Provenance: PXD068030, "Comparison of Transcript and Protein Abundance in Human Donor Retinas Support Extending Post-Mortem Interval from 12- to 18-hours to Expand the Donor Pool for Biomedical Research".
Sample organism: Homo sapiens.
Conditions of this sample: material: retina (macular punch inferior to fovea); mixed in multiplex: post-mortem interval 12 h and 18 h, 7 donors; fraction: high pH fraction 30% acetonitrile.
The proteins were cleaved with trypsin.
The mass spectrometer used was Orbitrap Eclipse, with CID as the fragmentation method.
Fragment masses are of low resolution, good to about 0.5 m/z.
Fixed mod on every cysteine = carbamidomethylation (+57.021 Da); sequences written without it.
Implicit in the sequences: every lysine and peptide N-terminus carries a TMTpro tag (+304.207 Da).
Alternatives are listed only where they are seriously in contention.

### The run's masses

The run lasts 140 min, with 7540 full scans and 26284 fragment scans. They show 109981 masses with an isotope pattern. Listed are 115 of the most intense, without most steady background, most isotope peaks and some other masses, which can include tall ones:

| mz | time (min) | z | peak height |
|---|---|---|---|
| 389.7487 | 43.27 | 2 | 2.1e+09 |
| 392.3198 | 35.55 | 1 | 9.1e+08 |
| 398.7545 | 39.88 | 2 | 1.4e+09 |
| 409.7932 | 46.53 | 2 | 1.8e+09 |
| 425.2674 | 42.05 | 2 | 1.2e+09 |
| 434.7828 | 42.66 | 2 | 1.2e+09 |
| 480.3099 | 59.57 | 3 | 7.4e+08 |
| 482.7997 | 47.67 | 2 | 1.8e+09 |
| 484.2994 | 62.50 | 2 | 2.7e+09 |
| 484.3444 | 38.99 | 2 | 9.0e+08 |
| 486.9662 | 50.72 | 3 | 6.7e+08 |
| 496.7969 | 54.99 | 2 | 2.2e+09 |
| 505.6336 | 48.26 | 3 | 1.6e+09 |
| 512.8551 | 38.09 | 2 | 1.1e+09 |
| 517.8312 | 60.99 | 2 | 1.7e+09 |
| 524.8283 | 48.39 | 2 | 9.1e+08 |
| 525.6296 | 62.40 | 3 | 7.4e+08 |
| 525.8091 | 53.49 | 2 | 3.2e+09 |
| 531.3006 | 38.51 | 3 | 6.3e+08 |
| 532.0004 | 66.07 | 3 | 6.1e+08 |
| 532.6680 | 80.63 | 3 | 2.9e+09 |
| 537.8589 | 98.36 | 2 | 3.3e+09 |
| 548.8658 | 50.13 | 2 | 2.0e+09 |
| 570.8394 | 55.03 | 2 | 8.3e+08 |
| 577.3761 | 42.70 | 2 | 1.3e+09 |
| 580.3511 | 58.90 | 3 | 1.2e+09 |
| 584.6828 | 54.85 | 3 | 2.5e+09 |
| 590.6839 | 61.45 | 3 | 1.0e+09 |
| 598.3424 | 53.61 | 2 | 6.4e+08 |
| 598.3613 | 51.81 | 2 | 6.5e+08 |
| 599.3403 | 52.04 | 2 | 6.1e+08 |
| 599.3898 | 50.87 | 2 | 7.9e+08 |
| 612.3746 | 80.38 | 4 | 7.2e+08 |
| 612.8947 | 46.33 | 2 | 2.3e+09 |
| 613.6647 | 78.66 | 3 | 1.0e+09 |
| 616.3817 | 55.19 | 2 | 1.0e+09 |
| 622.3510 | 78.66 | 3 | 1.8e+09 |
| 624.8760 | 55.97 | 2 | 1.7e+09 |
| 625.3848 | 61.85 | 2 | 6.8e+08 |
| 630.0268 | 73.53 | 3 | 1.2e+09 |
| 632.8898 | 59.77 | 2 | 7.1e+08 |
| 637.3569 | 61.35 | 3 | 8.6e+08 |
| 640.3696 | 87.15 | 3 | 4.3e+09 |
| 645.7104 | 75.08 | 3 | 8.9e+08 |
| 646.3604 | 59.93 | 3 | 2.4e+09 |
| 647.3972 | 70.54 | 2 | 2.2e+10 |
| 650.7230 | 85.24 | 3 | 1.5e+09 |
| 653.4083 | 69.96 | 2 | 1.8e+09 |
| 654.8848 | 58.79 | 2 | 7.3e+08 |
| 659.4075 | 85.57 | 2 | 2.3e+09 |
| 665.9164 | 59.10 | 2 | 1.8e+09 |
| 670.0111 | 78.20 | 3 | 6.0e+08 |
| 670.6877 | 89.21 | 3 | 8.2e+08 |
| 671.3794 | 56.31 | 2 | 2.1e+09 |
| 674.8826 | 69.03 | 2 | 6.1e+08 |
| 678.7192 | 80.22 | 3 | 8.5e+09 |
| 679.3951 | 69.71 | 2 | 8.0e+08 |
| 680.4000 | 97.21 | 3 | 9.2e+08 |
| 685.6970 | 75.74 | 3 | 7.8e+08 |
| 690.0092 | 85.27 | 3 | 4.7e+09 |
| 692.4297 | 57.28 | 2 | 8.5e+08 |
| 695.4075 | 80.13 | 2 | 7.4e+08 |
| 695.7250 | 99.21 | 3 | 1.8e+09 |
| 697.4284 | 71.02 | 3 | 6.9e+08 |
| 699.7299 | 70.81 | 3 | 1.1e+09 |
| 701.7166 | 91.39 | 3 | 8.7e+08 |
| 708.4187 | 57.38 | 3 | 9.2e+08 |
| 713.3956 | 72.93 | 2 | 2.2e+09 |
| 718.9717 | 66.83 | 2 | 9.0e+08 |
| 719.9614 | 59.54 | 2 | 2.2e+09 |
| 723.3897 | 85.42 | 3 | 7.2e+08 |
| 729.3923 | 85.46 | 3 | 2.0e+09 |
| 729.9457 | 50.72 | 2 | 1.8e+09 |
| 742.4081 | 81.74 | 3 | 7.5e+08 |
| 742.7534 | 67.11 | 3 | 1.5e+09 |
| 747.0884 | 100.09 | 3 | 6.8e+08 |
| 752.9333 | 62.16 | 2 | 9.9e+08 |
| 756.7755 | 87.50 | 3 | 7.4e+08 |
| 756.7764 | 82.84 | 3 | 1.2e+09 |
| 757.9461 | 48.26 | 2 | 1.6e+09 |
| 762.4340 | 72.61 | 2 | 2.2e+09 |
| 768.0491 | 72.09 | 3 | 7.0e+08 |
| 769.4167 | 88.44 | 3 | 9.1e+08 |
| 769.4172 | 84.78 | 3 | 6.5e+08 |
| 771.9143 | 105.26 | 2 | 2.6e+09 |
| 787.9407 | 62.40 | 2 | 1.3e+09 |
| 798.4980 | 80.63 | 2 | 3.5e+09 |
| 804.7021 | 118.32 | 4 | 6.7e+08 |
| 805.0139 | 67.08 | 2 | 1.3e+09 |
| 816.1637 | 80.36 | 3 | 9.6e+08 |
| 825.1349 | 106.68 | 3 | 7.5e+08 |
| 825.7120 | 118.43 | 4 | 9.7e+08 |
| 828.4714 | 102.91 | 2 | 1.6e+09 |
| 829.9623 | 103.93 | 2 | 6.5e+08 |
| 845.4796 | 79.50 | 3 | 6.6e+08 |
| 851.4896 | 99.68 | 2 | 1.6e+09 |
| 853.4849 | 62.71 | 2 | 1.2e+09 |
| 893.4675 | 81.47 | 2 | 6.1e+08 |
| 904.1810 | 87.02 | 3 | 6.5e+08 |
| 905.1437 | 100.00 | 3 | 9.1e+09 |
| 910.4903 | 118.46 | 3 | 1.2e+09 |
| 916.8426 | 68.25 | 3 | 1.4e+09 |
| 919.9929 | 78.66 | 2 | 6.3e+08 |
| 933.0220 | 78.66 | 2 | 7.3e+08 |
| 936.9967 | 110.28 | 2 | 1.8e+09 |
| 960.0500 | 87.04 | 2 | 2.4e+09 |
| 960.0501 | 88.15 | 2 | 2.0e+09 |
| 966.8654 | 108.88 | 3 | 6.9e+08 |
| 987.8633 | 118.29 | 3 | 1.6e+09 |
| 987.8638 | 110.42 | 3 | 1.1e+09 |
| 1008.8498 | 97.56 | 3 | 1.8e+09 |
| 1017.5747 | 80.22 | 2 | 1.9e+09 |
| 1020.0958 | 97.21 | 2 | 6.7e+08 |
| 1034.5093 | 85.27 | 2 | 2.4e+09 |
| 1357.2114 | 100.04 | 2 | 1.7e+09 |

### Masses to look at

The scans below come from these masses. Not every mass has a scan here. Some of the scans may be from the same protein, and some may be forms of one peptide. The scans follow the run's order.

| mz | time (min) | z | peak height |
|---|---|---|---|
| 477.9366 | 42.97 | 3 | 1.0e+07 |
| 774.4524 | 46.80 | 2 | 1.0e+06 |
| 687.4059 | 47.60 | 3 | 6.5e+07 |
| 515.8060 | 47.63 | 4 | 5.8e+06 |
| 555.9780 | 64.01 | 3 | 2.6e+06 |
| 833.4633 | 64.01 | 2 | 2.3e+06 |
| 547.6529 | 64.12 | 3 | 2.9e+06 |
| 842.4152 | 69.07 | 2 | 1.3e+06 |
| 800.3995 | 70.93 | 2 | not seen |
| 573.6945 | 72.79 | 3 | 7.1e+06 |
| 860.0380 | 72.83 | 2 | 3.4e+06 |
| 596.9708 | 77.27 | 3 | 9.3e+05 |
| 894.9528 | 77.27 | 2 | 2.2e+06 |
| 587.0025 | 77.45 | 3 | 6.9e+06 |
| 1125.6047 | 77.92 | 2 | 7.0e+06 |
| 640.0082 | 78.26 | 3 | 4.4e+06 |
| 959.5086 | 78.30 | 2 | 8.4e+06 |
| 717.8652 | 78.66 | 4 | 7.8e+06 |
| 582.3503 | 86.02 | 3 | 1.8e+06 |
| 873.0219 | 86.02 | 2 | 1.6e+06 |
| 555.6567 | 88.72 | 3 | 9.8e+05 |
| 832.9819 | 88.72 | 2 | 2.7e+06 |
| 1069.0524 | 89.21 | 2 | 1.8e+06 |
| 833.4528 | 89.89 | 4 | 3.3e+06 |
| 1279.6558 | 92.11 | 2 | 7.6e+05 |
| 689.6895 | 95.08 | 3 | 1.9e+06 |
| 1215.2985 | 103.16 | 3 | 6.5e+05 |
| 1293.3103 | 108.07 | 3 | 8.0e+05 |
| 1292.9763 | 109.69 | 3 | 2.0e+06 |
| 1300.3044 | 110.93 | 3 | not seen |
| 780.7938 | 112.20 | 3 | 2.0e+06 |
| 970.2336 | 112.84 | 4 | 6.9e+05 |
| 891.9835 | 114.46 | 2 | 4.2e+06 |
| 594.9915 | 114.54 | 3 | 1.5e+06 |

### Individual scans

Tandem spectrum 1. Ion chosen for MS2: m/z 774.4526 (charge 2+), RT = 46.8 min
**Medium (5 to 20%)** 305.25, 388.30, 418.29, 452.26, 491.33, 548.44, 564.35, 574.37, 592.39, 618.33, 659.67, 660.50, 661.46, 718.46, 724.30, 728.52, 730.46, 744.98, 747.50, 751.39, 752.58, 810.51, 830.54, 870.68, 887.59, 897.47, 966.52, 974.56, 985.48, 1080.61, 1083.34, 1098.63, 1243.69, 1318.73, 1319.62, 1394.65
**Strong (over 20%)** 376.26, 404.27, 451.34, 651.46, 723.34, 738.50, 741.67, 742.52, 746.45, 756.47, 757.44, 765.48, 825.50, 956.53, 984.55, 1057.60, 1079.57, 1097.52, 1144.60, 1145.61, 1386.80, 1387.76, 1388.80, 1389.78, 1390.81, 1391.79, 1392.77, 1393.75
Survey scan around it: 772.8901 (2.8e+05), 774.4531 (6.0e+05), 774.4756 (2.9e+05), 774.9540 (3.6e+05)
Rank 1: VSTMSSSIK
ID confidence: firm, 99%
Not ruled out: n/a
Source protein: Core histone macro-H2A.1 (MACROH2A1, O75367)
Assignments: {"a1+": 376.26, "b1+": 404.27, "y1+": 451.34, "y1+ 13C": 452.26, "b2+": 491.33, "y2+ or a3+": 564.35, "b3-H2O+": 574.37, "b3+": 592.39, "y3+": 651.46, "b4+": 723.34, "b4+ 13C": 724.30, "y4+": 738.50, "p-H2O++": 765.48, "b5+": 810.51, "y5+": 825.50, "b6+": 897.47, "y6+": 956.53, "b7-H2O+": 966.52, "b7+": 984.55, "b7+ 13C": 985.48, "y7+": 1057.60, "b8-H2O+": 1079.57, "b8-H2O+ 13C": 1080.61, "b8+": 1097.52, "b8+ 13C": 1098.63, "y8+": 1144.60, "y8+ 13C": 1145.61}

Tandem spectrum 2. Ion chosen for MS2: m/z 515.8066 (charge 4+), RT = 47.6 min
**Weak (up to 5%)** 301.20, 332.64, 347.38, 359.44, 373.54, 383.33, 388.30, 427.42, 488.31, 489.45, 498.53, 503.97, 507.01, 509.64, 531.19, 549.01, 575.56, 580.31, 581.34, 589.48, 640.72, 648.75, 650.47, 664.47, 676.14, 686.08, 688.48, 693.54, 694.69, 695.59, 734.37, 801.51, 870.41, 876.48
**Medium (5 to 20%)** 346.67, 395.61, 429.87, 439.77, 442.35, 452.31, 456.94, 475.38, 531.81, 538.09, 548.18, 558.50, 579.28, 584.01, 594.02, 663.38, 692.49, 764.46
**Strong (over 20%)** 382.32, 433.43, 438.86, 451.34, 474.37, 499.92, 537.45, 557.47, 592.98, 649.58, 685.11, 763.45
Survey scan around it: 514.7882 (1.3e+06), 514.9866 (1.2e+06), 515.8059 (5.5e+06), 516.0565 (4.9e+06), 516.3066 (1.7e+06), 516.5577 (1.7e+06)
Rank 1: NCLALADDKK
ID confidence: firm, 99%
Not ruled out: n/a
Source protein: Core histone macro-H2A.1 (MACROH2A1, O75367)
Assignments: {"b3++": 346.67, "b4++": 382.32, "y1-H2O+ or y6+++": 433.43, "b5++": 438.86, "y2++": 442.35, "y1+": 451.34, "y1+ 13C": 452.31, "b6++": 474.37, "y3++": 499.92, "y4++": 557.47, "b2+": 579.28, "b2+ 13C": 580.31, "y5++": 592.98, "y6++": 649.58, "y7++": 685.11, "b3+": 692.49, "b4+": 763.45, "b4+ 13C": 764.46, "b5+": 876.48}

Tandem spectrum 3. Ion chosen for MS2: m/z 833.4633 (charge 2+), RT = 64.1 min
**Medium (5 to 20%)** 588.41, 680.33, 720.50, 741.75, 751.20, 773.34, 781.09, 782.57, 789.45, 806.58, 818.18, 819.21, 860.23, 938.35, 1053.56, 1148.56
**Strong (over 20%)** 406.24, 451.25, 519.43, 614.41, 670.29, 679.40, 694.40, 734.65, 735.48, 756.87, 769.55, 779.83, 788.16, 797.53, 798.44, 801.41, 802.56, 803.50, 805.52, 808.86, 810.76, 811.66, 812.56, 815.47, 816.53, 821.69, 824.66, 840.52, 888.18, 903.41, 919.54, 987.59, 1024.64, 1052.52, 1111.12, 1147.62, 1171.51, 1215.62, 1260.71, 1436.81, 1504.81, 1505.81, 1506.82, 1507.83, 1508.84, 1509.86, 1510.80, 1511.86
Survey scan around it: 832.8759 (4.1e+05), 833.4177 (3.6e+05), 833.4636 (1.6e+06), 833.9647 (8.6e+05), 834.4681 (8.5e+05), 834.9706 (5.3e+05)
Rank 1: TICFPEYK
ID confidence: firm, 99%
Not ruled out: n/a
Source protein: Guanine nucleotide-binding protein G(z) subunit alpha (GNAZ, P19086)
Assignments: {"b1+": 406.24, "y1+": 451.25, "b2+": 519.43, "y2+": 614.41, "b3+": 679.40, "b3+ 13C": 680.33, "p-H2O++": 824.66, "y4+": 840.52, "y5+": 987.59, "b6+": 1052.52, "b6+ 13C": 1053.56, "y6+": 1147.62, "y6+ 13C": 1148.56, "b7+": 1215.62, "y7+": 1260.71}

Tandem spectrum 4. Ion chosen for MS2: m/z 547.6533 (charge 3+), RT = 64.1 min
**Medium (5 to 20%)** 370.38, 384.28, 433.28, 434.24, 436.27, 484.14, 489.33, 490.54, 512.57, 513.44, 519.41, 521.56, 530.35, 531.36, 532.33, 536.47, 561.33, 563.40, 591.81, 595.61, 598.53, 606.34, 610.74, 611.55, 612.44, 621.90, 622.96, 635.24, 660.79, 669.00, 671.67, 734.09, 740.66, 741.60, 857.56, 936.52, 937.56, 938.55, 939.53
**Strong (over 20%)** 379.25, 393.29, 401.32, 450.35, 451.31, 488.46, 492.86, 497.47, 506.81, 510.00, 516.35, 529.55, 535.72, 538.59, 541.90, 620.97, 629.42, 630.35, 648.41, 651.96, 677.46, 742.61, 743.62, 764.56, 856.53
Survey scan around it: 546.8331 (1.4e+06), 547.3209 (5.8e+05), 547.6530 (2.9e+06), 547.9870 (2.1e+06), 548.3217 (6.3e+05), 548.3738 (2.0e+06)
Rank 1: QQSHNILDLLR
ID confidence: firm, 99%
Not ruled out: n/a
Source protein: Organic cation/carnitine transporter 2 (SLC22A5, O76082)
Assignments: {"b4++": 393.29, "y3+": 401.32, "b1+": 433.28, "b5++": 450.35, "y8++": 497.47, "b6++": 506.81, "y4+": 516.35, "p-H2O+++": 541.90, "b2+": 561.33, "b7++": 563.40, "b8++": 620.97, "y5+": 629.42, "b3+": 648.41, "b9++": 677.46, "b10++": 734.09, "y6+": 742.61, "y6+ 13C": 743.62, "y7+": 856.53, "y7+ 13C": 857.56}

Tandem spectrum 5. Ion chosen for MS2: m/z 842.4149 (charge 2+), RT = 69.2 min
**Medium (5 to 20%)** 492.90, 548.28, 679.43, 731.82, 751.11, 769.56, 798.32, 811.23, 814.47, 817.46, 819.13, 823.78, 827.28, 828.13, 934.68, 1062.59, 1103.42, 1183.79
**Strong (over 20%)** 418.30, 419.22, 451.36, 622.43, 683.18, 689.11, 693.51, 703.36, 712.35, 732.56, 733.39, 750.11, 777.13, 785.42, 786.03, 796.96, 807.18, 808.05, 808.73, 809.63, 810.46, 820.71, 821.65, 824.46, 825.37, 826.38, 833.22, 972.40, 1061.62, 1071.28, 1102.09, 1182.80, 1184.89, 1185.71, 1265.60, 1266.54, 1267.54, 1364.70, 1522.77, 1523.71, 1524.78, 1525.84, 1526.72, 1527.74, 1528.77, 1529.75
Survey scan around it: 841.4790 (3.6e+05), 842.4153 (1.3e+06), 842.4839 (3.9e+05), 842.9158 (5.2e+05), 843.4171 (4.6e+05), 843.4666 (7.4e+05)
Rank 1: LYMYCTEPFR
ID confidence: good, 90%
Not ruled out: n/a
Source protein: Endoplasmic reticulum transmembrane helix translocase (ATP13A1, Q9HD20)
Assignments: {"b1+": 418.30, "y4+": 548.28, "b3+": 712.35, "y6+": 809.63, "y6+ 13C": 810.46, "p-H2O++": 833.22, "y7+": 972.40, "y8+": 1103.42, "b7+": 1265.60, "y9+": 1266.54, "y9+ 13C": 1267.54}

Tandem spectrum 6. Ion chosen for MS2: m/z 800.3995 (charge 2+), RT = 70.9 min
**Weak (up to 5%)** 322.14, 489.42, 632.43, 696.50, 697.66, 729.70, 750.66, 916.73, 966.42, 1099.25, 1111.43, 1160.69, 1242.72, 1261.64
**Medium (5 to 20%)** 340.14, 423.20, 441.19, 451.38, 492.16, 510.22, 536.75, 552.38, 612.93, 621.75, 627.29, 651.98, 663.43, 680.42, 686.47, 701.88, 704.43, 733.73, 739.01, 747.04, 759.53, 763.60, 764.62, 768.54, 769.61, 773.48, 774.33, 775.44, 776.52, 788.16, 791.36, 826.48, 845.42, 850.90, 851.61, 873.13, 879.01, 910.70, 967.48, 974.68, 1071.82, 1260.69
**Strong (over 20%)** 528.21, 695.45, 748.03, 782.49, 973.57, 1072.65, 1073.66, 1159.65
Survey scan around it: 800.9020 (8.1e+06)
Rank 1: AISSYFVSTM(ox)SS
ID confidence: firm, 99%
Not ruled out: n/a
Source protein: Core histone macro-H2A.1 (MACROH2A1, O75367)
Assignments: {"y3-H2O+": 322.14, "y3+": 340.14, "y4-H2O+": 423.20, "y4+": 441.19, "b2+": 489.42, "y5-H2O+": 510.22, "y5+": 528.21, "y6+": 627.29, "b4+": 663.43, "y7+": 774.33, "y7+ 13C": 775.44, "b5+": 826.48, "b6+": 973.57, "b6+ 13C": 974.68, "b7+": 1072.65, "b7+ 13C": 1073.66, "y10+": 1111.43, "b8+": 1159.65, "b8+ 13C": 1160.69, "b9-H2O+": 1242.72, "b9+": 1260.69, "b9+ 13C": 1261.64}

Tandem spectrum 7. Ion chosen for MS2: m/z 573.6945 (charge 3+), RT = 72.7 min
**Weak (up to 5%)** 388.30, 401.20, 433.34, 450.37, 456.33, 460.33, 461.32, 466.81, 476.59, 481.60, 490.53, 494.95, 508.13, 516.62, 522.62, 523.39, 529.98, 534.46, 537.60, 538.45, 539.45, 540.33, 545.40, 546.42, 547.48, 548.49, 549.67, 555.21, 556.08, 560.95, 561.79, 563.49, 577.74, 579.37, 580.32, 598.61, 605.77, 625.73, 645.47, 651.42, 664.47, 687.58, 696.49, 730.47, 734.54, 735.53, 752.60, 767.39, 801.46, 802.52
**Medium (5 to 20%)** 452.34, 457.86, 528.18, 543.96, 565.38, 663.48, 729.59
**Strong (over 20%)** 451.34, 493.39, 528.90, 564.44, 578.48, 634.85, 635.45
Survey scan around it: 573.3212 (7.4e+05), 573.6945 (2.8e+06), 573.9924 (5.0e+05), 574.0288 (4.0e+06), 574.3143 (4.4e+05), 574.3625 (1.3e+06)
Rank 1: EAPAGALAAVLK
ID confidence: firm, 99%
Not ruled out: n/a
Source protein: Deoxyhypusine synthase (DHPS, P49366)
Assignments: {"b6++": 401.20, "y1+": 451.34, "y1+ 13C": 452.34, "b7++": 457.86, "b8++": 493.39, "b9++": 528.90, "y2-H2O+": 546.42, "y2+": 564.44, "y2+ 13C": 565.38, "b10++": 578.48, "b11++": 634.85, "y3+": 663.48, "y3+ 13C": 664.47, "y4+": 734.54, "y4+ 13C": 735.53, "b6+": 801.46, "b6+ 13C": 802.52}

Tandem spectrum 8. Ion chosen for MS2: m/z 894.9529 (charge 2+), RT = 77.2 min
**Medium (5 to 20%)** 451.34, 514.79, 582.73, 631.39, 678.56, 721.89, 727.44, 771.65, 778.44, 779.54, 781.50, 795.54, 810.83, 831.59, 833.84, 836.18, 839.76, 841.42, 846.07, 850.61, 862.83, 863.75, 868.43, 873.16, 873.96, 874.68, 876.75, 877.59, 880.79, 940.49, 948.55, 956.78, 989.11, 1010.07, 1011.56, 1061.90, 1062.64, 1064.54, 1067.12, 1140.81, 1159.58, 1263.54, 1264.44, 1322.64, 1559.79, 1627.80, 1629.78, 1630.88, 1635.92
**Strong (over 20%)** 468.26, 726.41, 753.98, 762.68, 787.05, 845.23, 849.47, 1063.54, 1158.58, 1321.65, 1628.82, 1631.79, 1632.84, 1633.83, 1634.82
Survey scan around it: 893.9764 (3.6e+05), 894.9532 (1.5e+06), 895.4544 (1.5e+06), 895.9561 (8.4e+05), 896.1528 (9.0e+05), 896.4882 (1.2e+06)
Rank 1: YYFAVDTMYVGR
ID confidence: firm, 99%
Not ruled out: n/a
Source protein: Protein YIF1B (YIF1B, Q5BJH7)
Assignments: {"b1+": 468.26, "b2+": 631.39, "y6+": 726.41, "y6+ 13C": 727.44, "b3+": 778.44, "b3+ 13C": 779.54, "b4-H2O+": 831.59, "y7+": 841.42, "b4+": 849.47, "b4+ 13C": 850.61, "y8+": 940.49, "b5+": 948.55, "y9+": 1011.56, "b6+": 1063.54, "b6+ 13C": 1064.54, "y10+": 1158.58, "y10+ 13C": 1159.58, "y11+": 1321.65, "y11+ 13C": 1322.64}

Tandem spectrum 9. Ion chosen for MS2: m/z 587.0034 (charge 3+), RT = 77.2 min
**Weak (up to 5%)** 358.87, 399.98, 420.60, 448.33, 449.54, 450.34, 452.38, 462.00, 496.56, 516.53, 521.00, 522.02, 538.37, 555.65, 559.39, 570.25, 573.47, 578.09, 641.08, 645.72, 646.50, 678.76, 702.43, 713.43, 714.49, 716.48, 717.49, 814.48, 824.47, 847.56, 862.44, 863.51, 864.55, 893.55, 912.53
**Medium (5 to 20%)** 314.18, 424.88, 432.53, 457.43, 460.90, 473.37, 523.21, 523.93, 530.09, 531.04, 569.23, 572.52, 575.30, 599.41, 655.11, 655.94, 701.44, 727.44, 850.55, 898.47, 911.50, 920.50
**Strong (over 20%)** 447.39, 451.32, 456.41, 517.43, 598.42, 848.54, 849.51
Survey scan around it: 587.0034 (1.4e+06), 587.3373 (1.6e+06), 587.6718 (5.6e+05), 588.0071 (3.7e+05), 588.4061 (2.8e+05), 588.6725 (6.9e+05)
Rank 1: APDLFPTDFK
ID confidence: firm, 99%
Not ruled out: n/a
Source protein: Transcription initiation factor IIB (GTF2B, Q00403)
Assignments: {"y5-H2O++": 447.39, "y1+": 451.32, "y1+ 13C": 452.38, "y5++": 456.41, "b2+": 473.37, "y6++": 530.09, "y2+": 598.42, "y2+ 13C": 599.41, "b9++": 655.11, "b4+": 701.44, "b4+ 13C": 702.43, "y3+": 713.43, "y3+ 13C": 714.49, "y4+": 814.48, "b5+": 848.54, "b5+ 13C": 849.51, "y5+": 911.50, "y5+ 13C": 912.53}

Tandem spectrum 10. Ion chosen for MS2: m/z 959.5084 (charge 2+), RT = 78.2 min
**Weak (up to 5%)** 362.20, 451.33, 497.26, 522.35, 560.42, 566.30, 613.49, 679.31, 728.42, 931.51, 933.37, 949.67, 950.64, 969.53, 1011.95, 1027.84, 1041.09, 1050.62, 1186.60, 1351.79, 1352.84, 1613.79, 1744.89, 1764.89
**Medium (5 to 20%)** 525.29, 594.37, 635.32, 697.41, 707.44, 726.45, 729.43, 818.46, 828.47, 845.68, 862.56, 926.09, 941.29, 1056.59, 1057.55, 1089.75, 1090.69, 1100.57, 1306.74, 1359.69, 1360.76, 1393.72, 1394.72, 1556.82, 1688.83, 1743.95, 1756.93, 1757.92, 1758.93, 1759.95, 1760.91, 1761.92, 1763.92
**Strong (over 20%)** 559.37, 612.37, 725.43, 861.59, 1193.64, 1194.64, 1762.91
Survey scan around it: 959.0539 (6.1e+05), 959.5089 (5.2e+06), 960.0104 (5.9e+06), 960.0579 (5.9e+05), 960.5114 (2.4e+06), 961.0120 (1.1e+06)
Rank 1: GYSIPFMGSDVSVVR
ID confidence: firm, 99%
Not ruled out: n/a
Source protein: Saccharopine dehydrogenase-like oxidoreductase (SCCPDH, Q8NBX0)
Assignments: {"b1+": 362.20, "a2+": 497.26, "b2+": 525.29, "y5+": 559.37, "y5+ 13C": 560.42, "b3-H2O+": 594.37, "b3+": 612.37, "b3+ 13C": 613.49, "a4+ or y13++": 697.41, "b4-H2O+": 707.44, "b4+": 725.43, "b4+ 13C": 726.45, "y8+": 818.46, "y9-H2O+": 931.51, "b6+": 969.53, "b7+": 1100.57, "y11+": 1193.64, "y11+ 13C": 1194.64, "y12+": 1306.74, "b10+": 1359.69, "b10+ 13C": 1360.76, "y13+": 1393.72, "y13+ 13C": 1394.72, "y14+": 1556.82, "b14+": 1743.95, "b14+ 13C": 1744.89}

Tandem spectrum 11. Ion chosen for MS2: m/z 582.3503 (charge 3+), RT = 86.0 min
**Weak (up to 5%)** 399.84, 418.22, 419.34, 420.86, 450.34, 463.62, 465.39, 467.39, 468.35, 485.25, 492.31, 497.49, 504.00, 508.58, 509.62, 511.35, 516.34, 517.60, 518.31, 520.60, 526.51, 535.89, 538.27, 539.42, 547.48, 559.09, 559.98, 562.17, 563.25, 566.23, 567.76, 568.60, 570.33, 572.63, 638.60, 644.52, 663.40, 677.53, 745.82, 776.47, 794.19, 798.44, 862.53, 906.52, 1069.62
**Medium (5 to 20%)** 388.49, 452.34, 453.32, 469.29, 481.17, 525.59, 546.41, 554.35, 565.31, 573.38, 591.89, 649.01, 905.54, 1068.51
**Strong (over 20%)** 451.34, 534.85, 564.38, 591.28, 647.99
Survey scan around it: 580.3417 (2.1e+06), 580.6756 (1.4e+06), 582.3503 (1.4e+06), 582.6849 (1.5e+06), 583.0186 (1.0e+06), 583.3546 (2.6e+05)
Rank 1: SGDVIEYLLK
ID confidence: firm, 99%
Not ruled out: n/a
Source protein: Valine--tRNA ligase, mitochondrial (VARS2, Q5ST30)
Assignments: {"y4++": 420.86, "y1+": 451.34, "y1+ 13C": 452.34, "b6++": 453.32, "b7++": 534.85, "y2+ or b3+": 564.38, "b8++ or y7++": 591.28, "b9++": 647.99, "b4+": 663.40, "b6+": 905.54, "b6+ 13C": 906.52, "b7+": 1068.51, "b7+ 13C": 1069.62}

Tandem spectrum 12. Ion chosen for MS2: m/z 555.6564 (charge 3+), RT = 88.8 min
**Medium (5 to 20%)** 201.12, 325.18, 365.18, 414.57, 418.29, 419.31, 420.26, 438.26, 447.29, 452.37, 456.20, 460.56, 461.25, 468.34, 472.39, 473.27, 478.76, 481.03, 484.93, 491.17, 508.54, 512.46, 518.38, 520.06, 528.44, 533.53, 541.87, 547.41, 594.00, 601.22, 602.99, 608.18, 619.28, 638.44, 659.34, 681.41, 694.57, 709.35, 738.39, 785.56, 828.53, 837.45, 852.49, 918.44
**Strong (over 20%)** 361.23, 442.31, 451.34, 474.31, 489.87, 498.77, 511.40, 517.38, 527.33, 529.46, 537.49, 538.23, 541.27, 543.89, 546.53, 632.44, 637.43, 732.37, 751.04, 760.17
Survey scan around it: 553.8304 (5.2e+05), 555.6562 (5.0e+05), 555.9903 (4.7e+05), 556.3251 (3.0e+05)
Rank 1: ITIPVQTFSNLQ
ID confidence: good, 90%
Not ruled out: n/a
Source protein: Glial fibrillary acidic protein (GFAP, P14136)
Assignments: {"b1+": 418.29, "y4+": 461.25, "b6++": 478.76, "b7++": 529.46, "b8-H2O++": 594.00, "b8++": 602.99, "y5+": 608.18, "b3+": 632.44, "b9-H2O++": 637.43, "b10-H2O++": 694.57, "y6+": 709.35, "b11-H2O++": 751.04, "b11++": 760.17, "b5+": 828.53, "y7+": 837.45, "y8-H2O+": 918.44}

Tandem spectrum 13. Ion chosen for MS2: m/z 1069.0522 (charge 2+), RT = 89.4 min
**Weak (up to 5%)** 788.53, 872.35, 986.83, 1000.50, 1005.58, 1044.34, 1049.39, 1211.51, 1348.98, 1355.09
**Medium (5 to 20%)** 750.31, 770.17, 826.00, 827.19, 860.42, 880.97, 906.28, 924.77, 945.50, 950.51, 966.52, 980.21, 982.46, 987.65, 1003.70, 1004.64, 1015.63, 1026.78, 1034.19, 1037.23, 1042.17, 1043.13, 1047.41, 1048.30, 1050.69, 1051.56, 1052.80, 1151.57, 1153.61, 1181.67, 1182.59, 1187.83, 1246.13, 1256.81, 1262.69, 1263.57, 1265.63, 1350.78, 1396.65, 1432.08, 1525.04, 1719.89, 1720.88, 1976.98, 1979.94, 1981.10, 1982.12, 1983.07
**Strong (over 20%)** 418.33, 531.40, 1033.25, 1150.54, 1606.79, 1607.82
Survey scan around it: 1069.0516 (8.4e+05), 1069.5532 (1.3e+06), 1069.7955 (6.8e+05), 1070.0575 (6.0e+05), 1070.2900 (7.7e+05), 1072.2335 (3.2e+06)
Rank 1: LIPLMDAEYANYYTR
ID confidence: firm, 99%
Not ruled out: n/a
Source protein: Splicing factor 3B subunit 1 (SF3B1, O75533)
Assignments: {"b1+": 418.33, "b2+": 531.40, "y14++": 860.42, "y7+": 950.51, "b6+": 987.65, "y9+": 1150.54, "y9+ 13C": 1151.57, "b8+": 1187.83, "y10+": 1265.63, "b9+": 1350.78, "y11+": 1396.65, "y13+": 1606.79, "y13+ 13C": 1607.82, "y14+": 1719.89, "y14+ 13C": 1720.88}

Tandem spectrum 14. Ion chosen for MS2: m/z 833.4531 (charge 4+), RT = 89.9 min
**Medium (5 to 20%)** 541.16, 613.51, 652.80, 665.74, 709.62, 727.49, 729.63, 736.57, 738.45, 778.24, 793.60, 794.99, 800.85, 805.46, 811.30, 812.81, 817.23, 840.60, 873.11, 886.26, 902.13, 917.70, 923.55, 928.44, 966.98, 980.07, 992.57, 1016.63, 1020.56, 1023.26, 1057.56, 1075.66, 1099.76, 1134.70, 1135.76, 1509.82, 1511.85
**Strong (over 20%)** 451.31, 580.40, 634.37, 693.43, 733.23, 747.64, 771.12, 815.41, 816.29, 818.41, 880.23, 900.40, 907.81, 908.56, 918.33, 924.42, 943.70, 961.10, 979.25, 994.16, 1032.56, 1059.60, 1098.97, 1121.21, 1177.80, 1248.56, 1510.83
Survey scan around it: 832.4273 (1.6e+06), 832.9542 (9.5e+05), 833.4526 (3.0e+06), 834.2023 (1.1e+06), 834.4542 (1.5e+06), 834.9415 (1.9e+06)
Rank 1: VVMITGDNPLTACHVAQELHFIEK
ID confidence: firm, 99%
Not ruled out: n/a
Source protein: Endoplasmic reticulum transmembrane helix translocase (ATP13A1, Q9HD20)
Assignments: {"y1+": 451.31, "y2+": 580.40, "b3+": 634.37, "y3+": 693.43, "y16+++": 733.23, "y4+": 840.60, "b21+++": 880.23, "b14++ or y12++": 907.81, "y13++": 943.70, "b16++ or a7+": 992.57, "y14++": 994.16, "b7+": 1020.56, "y16++": 1098.97, "b18++": 1121.21, "b8+": 1134.70, "b8+ 13C": 1135.76, "b19++": 1177.80}

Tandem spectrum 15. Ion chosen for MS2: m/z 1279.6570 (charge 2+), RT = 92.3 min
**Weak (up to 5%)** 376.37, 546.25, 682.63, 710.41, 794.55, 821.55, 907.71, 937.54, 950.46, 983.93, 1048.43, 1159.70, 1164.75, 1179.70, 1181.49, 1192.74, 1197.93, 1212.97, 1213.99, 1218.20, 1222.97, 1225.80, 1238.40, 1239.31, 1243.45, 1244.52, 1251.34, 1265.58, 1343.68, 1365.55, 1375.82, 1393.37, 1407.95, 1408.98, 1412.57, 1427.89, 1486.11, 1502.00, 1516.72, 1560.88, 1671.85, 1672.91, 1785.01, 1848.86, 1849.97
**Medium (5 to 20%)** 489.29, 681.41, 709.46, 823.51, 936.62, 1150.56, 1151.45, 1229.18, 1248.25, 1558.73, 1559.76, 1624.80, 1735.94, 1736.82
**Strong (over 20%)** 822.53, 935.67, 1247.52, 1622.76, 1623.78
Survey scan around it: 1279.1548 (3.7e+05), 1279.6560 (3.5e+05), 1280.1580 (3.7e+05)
Rank 1: AIGYLIPLM(ox)DAEYANYYTR selected as M+1
ID confidence: firm, 99%
Not ruled out: n/a
Source protein: Splicing factor 3B subunit 1 (SF3B1, O75533)
Assignments: {"b1+": 376.37, "b2+": 489.29, "b3+": 546.25, "a4+": 681.41, "b4+": 709.46, "b4+ 13C": 710.41, "a5+": 794.55, "b5+": 822.53, "b5+ 13C": 823.51, "a6+": 907.71, "b6+": 935.67, "b6+ 13C": 936.62, "y7+": 950.46, "y9+": 1150.56, "y9+ 13C": 1151.45, "y10+": 1265.58, "b10+": 1407.95, "b10+ 13C": 1408.98, "y11+": 1412.57, "y13+": 1622.76, "y13+ 13C": 1623.78, "y14+": 1735.94, "y14+ 13C": 1736.82, "y15+": 1848.86}

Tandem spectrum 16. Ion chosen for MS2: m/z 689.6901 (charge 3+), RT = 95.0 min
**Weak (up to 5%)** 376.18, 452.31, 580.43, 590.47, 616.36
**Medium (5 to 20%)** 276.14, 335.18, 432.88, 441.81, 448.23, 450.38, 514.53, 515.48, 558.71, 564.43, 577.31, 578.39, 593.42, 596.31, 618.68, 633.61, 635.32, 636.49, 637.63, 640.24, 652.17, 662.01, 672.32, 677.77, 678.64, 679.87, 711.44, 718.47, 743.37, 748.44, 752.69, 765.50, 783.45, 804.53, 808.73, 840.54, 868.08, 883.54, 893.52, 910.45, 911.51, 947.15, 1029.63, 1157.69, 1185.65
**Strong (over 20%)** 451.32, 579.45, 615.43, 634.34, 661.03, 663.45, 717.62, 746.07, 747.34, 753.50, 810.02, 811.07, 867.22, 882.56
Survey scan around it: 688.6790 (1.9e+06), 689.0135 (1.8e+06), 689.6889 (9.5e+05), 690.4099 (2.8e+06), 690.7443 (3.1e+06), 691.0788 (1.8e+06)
Rank 1: YDVTVFQYIGELCR
ID confidence: firm, 99%
Not ruled out: n/a
Source protein: Long-chain fatty acid transport protein 6 (SLC27A6, Q9Y2P4)
Assignments: {"y2+": 335.18, "y3+": 448.23, "b6++": 515.48, "y4+": 577.31, "b7++": 579.45, "y9++": 593.42, "y5+": 634.34, "y5+ 13C": 635.32, "b8++": 661.03, "b9++": 717.62, "y12++": 743.37, "b10++": 746.07, "y6+": 747.34, "y6+ 13C": 748.44, "b4-H2O+": 765.50, "b4+": 783.45, "b12++": 867.22, "b5+": 882.56, "b5+ 13C": 883.54, "y7-NH3+": 893.52, "y7+": 910.45, "y7+ 13C": 911.51, "b13++": 947.15, "b6+": 1029.63, "b7+": 1157.69, "y9+": 1185.65}

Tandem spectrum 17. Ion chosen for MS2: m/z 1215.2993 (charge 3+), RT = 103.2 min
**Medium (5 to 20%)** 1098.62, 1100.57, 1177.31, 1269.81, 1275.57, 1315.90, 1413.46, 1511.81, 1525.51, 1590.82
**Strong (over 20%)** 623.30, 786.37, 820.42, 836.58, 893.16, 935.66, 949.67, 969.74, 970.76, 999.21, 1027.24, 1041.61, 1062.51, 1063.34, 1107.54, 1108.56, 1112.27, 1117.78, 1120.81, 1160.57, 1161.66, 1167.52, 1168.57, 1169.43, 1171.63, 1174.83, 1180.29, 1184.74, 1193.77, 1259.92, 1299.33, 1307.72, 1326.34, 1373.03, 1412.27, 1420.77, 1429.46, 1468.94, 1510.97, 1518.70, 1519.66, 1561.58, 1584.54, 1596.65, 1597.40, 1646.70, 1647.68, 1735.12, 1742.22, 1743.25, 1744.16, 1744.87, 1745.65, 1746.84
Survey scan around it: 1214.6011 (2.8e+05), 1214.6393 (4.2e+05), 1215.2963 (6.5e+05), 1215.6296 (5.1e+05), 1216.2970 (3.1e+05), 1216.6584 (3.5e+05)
Rank 1: KGDVYLNTGDLIVQDQDNFLYFWDR selected as M+1
ID confidence: firm, 99%
Not ruled out: n/a
Source protein: Long-chain fatty acid transport protein 6 (SLC27A6, Q9Y2P4)
Assignments: {"y4+": 623.30, "y5+": 786.37, "b10++": 836.58, "b11++": 893.16, "b12++": 949.67, "b13++": 999.21, "b14++": 1063.34, "b15++": 1120.81, "y8+": 1160.57, "b5+": 1171.63, "y19++": 1180.29, "b16++": 1184.74, "y9+": 1275.57, "b18++": 1299.33, "b19++": 1373.03, "b20++": 1429.46, "b21++": 1510.97, "y11+": 1518.70, "b22++": 1584.54, "y12+": 1646.70, "b24++": 1735.12, "y13+": 1745.65, "y13+ 13C": 1746.84}

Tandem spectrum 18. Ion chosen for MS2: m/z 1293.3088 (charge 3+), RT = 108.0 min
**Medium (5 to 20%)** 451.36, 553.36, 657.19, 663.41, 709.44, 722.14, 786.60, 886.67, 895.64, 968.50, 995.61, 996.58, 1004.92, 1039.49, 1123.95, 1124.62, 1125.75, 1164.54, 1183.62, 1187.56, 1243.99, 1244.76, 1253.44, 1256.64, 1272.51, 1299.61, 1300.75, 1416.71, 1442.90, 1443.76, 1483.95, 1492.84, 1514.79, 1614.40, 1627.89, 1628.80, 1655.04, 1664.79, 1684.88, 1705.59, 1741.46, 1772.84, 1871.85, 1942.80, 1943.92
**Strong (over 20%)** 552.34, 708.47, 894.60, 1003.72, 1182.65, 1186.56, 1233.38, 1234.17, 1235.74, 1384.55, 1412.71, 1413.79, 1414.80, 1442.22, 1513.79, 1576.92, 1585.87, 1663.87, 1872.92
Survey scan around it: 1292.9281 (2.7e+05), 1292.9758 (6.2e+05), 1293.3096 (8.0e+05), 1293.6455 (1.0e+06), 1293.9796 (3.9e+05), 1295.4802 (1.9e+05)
Rank 1: SGTIFDNFLITNDEAYAEEFGN(deam)ETWGVTK
ID confidence: tentative, 60%
Not ruled out: SGTIFDNFLITN(deam)DEAYAEEFGNETWGVTK, speculative, 20%; SGTIFDN(deam)FLITNDEAYAEEFGNETWGVTK, speculative, 5%
Source protein: Calreticulin (CALR, P27797)
Assignments (first sequence): {"y1+": 451.36, "y2+": 552.34, "y2+ 13C": 553.36, "b4+": 663.41, "y4+": 708.47, "y4+ 13C": 709.44, "y5+": 894.60, "y5+ 13C": 895.64, "y14++": 968.50, "y6+": 995.61, "b7+": 1039.49, "y7+": 1124.62, "b8+": 1186.56, "b8+ 13C": 1187.56, "y19++": 1233.38, "b9+": 1299.61, "b10+": 1412.71, "b10+ 13C": 1413.79, "b23++": 1442.22, "y10+": 1443.76, "b24++": 1492.84, "b11+": 1513.79, "b11+ 13C": 1514.79, "b25-H2O++": 1576.92, "b25++": 1585.87, "b26++": 1614.40, "b12+": 1627.89, "b12+ 13C": 1628.80, "b27++": 1663.87, "y12-NH3+": 1684.88, "y13+": 1772.84, "b14+": 1871.85, "b14+ 13C": 1872.92, "b15+": 1942.80, "b15+ 13C": 1943.92}

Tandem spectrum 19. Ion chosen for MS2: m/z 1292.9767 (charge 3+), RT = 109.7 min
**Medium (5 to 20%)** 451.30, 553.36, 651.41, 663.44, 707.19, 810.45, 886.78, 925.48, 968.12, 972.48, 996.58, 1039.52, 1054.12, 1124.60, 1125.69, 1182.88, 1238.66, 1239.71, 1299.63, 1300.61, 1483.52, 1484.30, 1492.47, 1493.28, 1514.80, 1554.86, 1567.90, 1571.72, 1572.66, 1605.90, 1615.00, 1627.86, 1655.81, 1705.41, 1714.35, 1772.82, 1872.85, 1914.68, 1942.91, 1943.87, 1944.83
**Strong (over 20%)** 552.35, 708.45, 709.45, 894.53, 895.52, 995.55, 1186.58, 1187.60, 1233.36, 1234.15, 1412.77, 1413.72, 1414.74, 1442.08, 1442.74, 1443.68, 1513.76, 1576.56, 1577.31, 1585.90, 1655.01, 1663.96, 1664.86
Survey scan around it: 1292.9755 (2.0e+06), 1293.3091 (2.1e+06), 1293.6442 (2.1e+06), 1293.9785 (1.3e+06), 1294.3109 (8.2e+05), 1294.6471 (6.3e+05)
Rank 1: SGTIFDNFLITNDEAYAEEFGNETWGVTK
ID confidence: firm, 99%
Not ruled out: n/a
Source protein: Calreticulin (CALR, P27797)
Assignments: {"y1+": 451.30, "y2+": 552.35, "y2+ 13C": 553.36, "y3+": 651.41, "b4+": 663.44, "y4+": 708.45, "y4+ 13C": 709.45, "b5+": 810.45, "y5+": 894.53, "y5+ 13C": 895.52, "b6+": 925.48, "y14++": 968.12, "b15++": 972.48, "y6+": 995.55, "y6+ 13C": 996.58, "b7+": 1039.52, "y7+": 1124.60, "y17++": 1125.69, "y18++": 1182.88, "b8+": 1186.58, "b8+ 13C": 1187.60, "y19++": 1233.36, "y8+": 1238.66, "y8+ 13C": 1239.71, "b9+": 1299.63, "b10+": 1412.77, "b23++": 1442.08, "y10+": 1442.74, "y10+ 13C": 1443.68, "b24++": 1492.47, "b11+": 1513.76, "b11+ 13C": 1514.80, "y11-NH3+": 1554.86, "y11+": 1571.72, "y11+ 13C": 1572.66, "b25-H2O++": 1576.56, "b12+": 1627.86, "b15+": 1942.91}

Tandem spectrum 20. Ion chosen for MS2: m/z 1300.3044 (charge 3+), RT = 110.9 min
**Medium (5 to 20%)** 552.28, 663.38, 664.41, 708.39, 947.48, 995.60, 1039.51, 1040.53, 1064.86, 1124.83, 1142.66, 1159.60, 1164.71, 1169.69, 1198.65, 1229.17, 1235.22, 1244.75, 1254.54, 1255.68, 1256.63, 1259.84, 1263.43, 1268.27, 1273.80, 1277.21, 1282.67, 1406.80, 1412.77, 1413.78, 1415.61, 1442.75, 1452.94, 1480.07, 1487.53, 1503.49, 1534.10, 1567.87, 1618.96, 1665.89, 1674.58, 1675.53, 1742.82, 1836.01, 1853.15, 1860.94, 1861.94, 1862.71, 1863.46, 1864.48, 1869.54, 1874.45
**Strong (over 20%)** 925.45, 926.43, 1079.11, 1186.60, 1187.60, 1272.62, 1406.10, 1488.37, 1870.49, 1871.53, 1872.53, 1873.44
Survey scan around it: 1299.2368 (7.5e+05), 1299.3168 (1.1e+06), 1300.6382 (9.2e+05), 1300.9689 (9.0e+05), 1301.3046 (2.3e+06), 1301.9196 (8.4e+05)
Rank 1: SGTIFDNFLITNDEAYAEEFGNETWGVTK with a sodium ion in place of a proton (+21.982 Da); the site is not settled
ID confidence: tentative, 40%
Not ruled out: n/a
Source protein: Calreticulin (CALR, P27797), if the peptide is right
Assignments: {"y2+": 552.28, "b4+": 663.38, "y4+": 708.39, "b6+": 925.45, "b14++": 947.48, "y6+": 995.60, "b7+": 1039.51, "y16++": 1079.11, "b18++": 1164.71, "b8+": 1186.60, "b19++": 1229.17, "y19-H2O++": 1235.22, "b9-NH3+": 1282.67, "b10+": 1412.77, "b10+ 13C": 1413.78, "y10+": 1442.75, "b23++": 1452.94, "y23++": 1487.53, "b24++": 1503.49, "y25++": 1618.96, "b27++": 1674.58, "b13+": 1742.82}

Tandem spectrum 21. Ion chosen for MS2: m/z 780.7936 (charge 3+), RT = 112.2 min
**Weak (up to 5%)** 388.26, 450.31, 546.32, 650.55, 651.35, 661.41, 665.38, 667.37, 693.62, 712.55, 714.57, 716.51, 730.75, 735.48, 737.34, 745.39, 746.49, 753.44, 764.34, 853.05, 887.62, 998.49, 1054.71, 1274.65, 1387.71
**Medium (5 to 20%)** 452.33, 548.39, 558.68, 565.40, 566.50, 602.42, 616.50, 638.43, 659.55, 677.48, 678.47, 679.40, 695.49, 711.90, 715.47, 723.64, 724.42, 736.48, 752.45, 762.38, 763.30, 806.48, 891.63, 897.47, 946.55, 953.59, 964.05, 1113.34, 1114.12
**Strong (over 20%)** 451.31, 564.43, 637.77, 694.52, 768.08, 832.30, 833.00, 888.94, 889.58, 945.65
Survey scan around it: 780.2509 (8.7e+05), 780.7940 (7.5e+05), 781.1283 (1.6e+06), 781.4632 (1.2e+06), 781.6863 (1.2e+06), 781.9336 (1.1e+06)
Rank 1: TAEALNLDAALFELIK
ID confidence: good, 90%
Not ruled out: n/a
Source protein: Serine/threonine-protein kinase SMG1 (SMG1, Q96Q15)
Assignments: {"y1+": 451.31, "y1+ 13C": 452.33, "y2+": 564.43, "y2+ 13C": 565.40, "b9++": 602.42, "b10++": 637.77, "y3+": 677.48, "y3+ 13C": 678.47, "b11++": 694.52, "a5+": 762.38, "b12++": 768.08, "y4+": 806.48, "b13++ or y12++": 832.30, "b14++": 888.94, "b15++": 945.65, "y5+": 953.59, "b10+": 1274.65, "b11+": 1387.71}

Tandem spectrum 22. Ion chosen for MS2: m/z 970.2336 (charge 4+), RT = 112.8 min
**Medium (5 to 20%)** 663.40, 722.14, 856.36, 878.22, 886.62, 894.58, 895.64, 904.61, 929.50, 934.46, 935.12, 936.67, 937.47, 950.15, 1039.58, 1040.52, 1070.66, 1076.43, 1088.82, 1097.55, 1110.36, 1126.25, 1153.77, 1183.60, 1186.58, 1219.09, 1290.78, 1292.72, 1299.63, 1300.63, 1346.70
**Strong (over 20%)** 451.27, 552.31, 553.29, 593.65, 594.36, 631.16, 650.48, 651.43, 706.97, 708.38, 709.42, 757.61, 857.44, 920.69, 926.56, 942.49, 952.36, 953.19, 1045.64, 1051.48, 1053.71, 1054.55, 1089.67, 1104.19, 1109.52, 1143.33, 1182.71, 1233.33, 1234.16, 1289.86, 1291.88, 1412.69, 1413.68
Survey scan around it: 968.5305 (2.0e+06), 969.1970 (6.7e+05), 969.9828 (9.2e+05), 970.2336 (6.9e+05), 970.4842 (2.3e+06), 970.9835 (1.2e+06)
Rank 1: SGTIFDNFLITNDEAYAEEFGNETWGVTK selected as M+1
ID confidence: fair, 80%
Not ruled out: SGTIFDNFLITNDEAYAEEFGN(deam)ETWGVTK, speculative, 5%
Source protein: Calreticulin (CALR, P27797)
Assignments (first sequence): {"y1+": 451.27, "y2+": 552.31, "y2+ 13C": 553.29, "y3+": 651.43, "b4+": 663.40, "y4+": 708.38, "y4+ 13C": 709.42, "y13++": 886.62, "y5+": 894.58, "b14++": 936.67, "b7+": 1039.58, "b7+ 13C": 1040.52, "b16++": 1053.71, "b18++": 1153.77, "y18++": 1182.71, "b8+": 1186.58, "y19++": 1233.33, "y20++": 1289.86, "b20++": 1291.88, "b9+": 1299.63, "b9+ 13C": 1300.63, "b10+": 1412.69, "b10+ 13C": 1413.68}

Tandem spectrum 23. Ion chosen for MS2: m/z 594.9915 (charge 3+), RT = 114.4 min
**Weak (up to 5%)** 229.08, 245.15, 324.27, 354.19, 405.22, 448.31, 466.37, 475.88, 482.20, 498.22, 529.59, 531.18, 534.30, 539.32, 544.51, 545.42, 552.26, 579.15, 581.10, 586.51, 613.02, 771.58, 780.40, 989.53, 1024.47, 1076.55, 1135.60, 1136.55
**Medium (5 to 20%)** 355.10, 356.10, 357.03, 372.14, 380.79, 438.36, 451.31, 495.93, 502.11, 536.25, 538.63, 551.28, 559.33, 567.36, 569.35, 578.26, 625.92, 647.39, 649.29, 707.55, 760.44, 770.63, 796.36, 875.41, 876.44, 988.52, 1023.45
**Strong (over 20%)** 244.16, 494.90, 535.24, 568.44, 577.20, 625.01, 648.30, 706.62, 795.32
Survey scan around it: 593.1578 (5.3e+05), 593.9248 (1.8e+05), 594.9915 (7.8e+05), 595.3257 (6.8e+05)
Rank 1: DNIIDLFLYQPQ
ID confidence: firm, 99%
Not ruled out: n/a
Source protein: Eukaryotic translation initiation factor 3 subunit E (EIF3E, P60228)
Assignments: {"y2+": 244.16, "y3-H2O+": 354.19, "y3-NH3+": 355.10, "y3+": 372.14, "b4++": 380.79, "b5++": 438.36, "b6++": 494.90, "b2+": 534.30, "y4+": 535.24, "y4+ 13C": 536.25, "b7-H2O++": 559.33, "b7++": 568.44, "b8++": 625.01, "b3+": 647.39, "y5+": 648.30, "y5+ 13C": 649.29, "b9++": 706.62, "b4+": 760.44, "b10++": 770.63, "y6+": 795.32, "y6+ 13C": 796.36, "b5+": 875.41, "b5+ 13C": 876.44, "b6+": 988.52, "b6+ 13C": 989.53, "y8+": 1023.45, "y8+ 13C": 1024.47, "b7+": 1135.60}

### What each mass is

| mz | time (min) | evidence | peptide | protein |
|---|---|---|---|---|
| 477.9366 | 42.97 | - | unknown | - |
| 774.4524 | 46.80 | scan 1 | VSTMSSSIK | MACROH2A1 |
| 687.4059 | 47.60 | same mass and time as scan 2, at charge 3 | NCLALADDKK | MACROH2A1 |
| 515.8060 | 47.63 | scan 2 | NCLALADDKK | MACROH2A1 |
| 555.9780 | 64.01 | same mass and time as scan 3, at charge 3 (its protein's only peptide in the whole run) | TICFPEYK | GNAZ (rests on one peptide) |
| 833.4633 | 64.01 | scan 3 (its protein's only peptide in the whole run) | TICFPEYK | GNAZ (rests on one peptide) |
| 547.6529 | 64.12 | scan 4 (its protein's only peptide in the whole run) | QQSHNILDLLR | SLC22A5 (rests on one peptide) |
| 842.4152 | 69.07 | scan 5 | LYMYCTEPFR | ATP13A1 |
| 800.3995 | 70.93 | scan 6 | AISSYFVSTM(ox)SS | MACROH2A1 |
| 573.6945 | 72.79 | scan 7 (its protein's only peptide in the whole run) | EAPAGALAAVLK | DHPS (rests on one peptide) |
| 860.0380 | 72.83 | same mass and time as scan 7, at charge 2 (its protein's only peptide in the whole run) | EAPAGALAAVLK | DHPS (rests on one peptide) |
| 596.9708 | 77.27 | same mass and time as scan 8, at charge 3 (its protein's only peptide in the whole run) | YYFAVDTMYVGR | YIF1B (rests on one peptide) |
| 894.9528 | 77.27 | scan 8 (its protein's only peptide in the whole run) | YYFAVDTMYVGR | YIF1B (rests on one peptide) |
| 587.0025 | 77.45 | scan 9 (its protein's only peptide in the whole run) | APDLFPTDFK | GTF2B (rests on one peptide) |
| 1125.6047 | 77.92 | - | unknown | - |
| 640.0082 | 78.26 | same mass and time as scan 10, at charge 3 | GYSIPFMGSDVSVVR | SCCPDH |
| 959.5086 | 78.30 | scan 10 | GYSIPFMGSDVSVVR | SCCPDH |
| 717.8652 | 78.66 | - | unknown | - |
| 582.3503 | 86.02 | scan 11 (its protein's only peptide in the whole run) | SGDVIEYLLK | VARS2 (rests on one peptide) |
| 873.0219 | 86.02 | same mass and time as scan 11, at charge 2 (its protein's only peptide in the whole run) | SGDVIEYLLK | VARS2 (rests on one peptide) |
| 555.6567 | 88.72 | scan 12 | ITIPVQTFSNLQ | GFAP |
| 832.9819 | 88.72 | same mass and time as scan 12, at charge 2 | ITIPVQTFSNLQ | GFAP |
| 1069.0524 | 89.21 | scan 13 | LIPLMDAEYANYYTR | SF3B1 |
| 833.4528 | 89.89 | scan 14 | VVMITGDNPLTACHVAQELHFIEK | ATP13A1 |
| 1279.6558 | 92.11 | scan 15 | AIGYLIPLM(ox)DAEYANYYTR selected as M+1 | SF3B1 |
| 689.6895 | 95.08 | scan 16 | YDVTVFQYIGELCR | SLC27A6 |
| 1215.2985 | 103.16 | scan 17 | KGDVYLNTGDLIVQDQDNFLYFWDR selected as M+1 | SLC27A6 |
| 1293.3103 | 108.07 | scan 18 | SGTIFDNFLITNDEAYAEEFGN(deam)ETWGVTK (site uncertain) | CALR |
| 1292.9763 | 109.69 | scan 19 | SGTIFDNFLITNDEAYAEEFGNETWGVTK | CALR |
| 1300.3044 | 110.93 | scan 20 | SGTIFDNFLITNDEAYAEEFGNETWGVTK and a sodium ion in place of a proton (+21.982 Da), position not fixed by the fragments (only a guess) | CALR, if the peptide is right |
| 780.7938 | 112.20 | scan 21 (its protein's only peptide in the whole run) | TAEALNLDAALFELIK | SMG1 (rests on one peptide) |
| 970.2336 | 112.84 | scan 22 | SGTIFDNFLITNDEAYAEEFGNETWGVTK selected as M+1 (uncertain) | CALR |
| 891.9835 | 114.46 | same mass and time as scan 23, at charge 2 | DNIIDLFLYQPQ | EIF3E |
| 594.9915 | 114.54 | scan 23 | DNIIDLFLYQPQ | EIF3E |

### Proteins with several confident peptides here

- Scans 1, 2 and 6: 3 peptides of Core histone macro-H2A.1 (MACROH2A1, O75367). These scans cover residues 293-302 and 330-344 of its 369 residues.
- Scans 5 and 14: 2 peptides of Endoplasmic reticulum transmembrane helix translocase (ATP13A1, Q9HD20). These scans cover residues 511-520 and 743-766 of its 1204 residues.
- Scans 13 and 15: 2 peptides of Splicing factor 3B subunit 1 (SF3B1, O75533). These scans cover residues 749-767 of its 1304 residues.
- Scans 16 and 17: 2 peptides of Long-chain fatty acid transport protein 6 (SLC27A6, Q9Y2P4). These scans cover residues 303-316 and 455-479 of its 619 residues.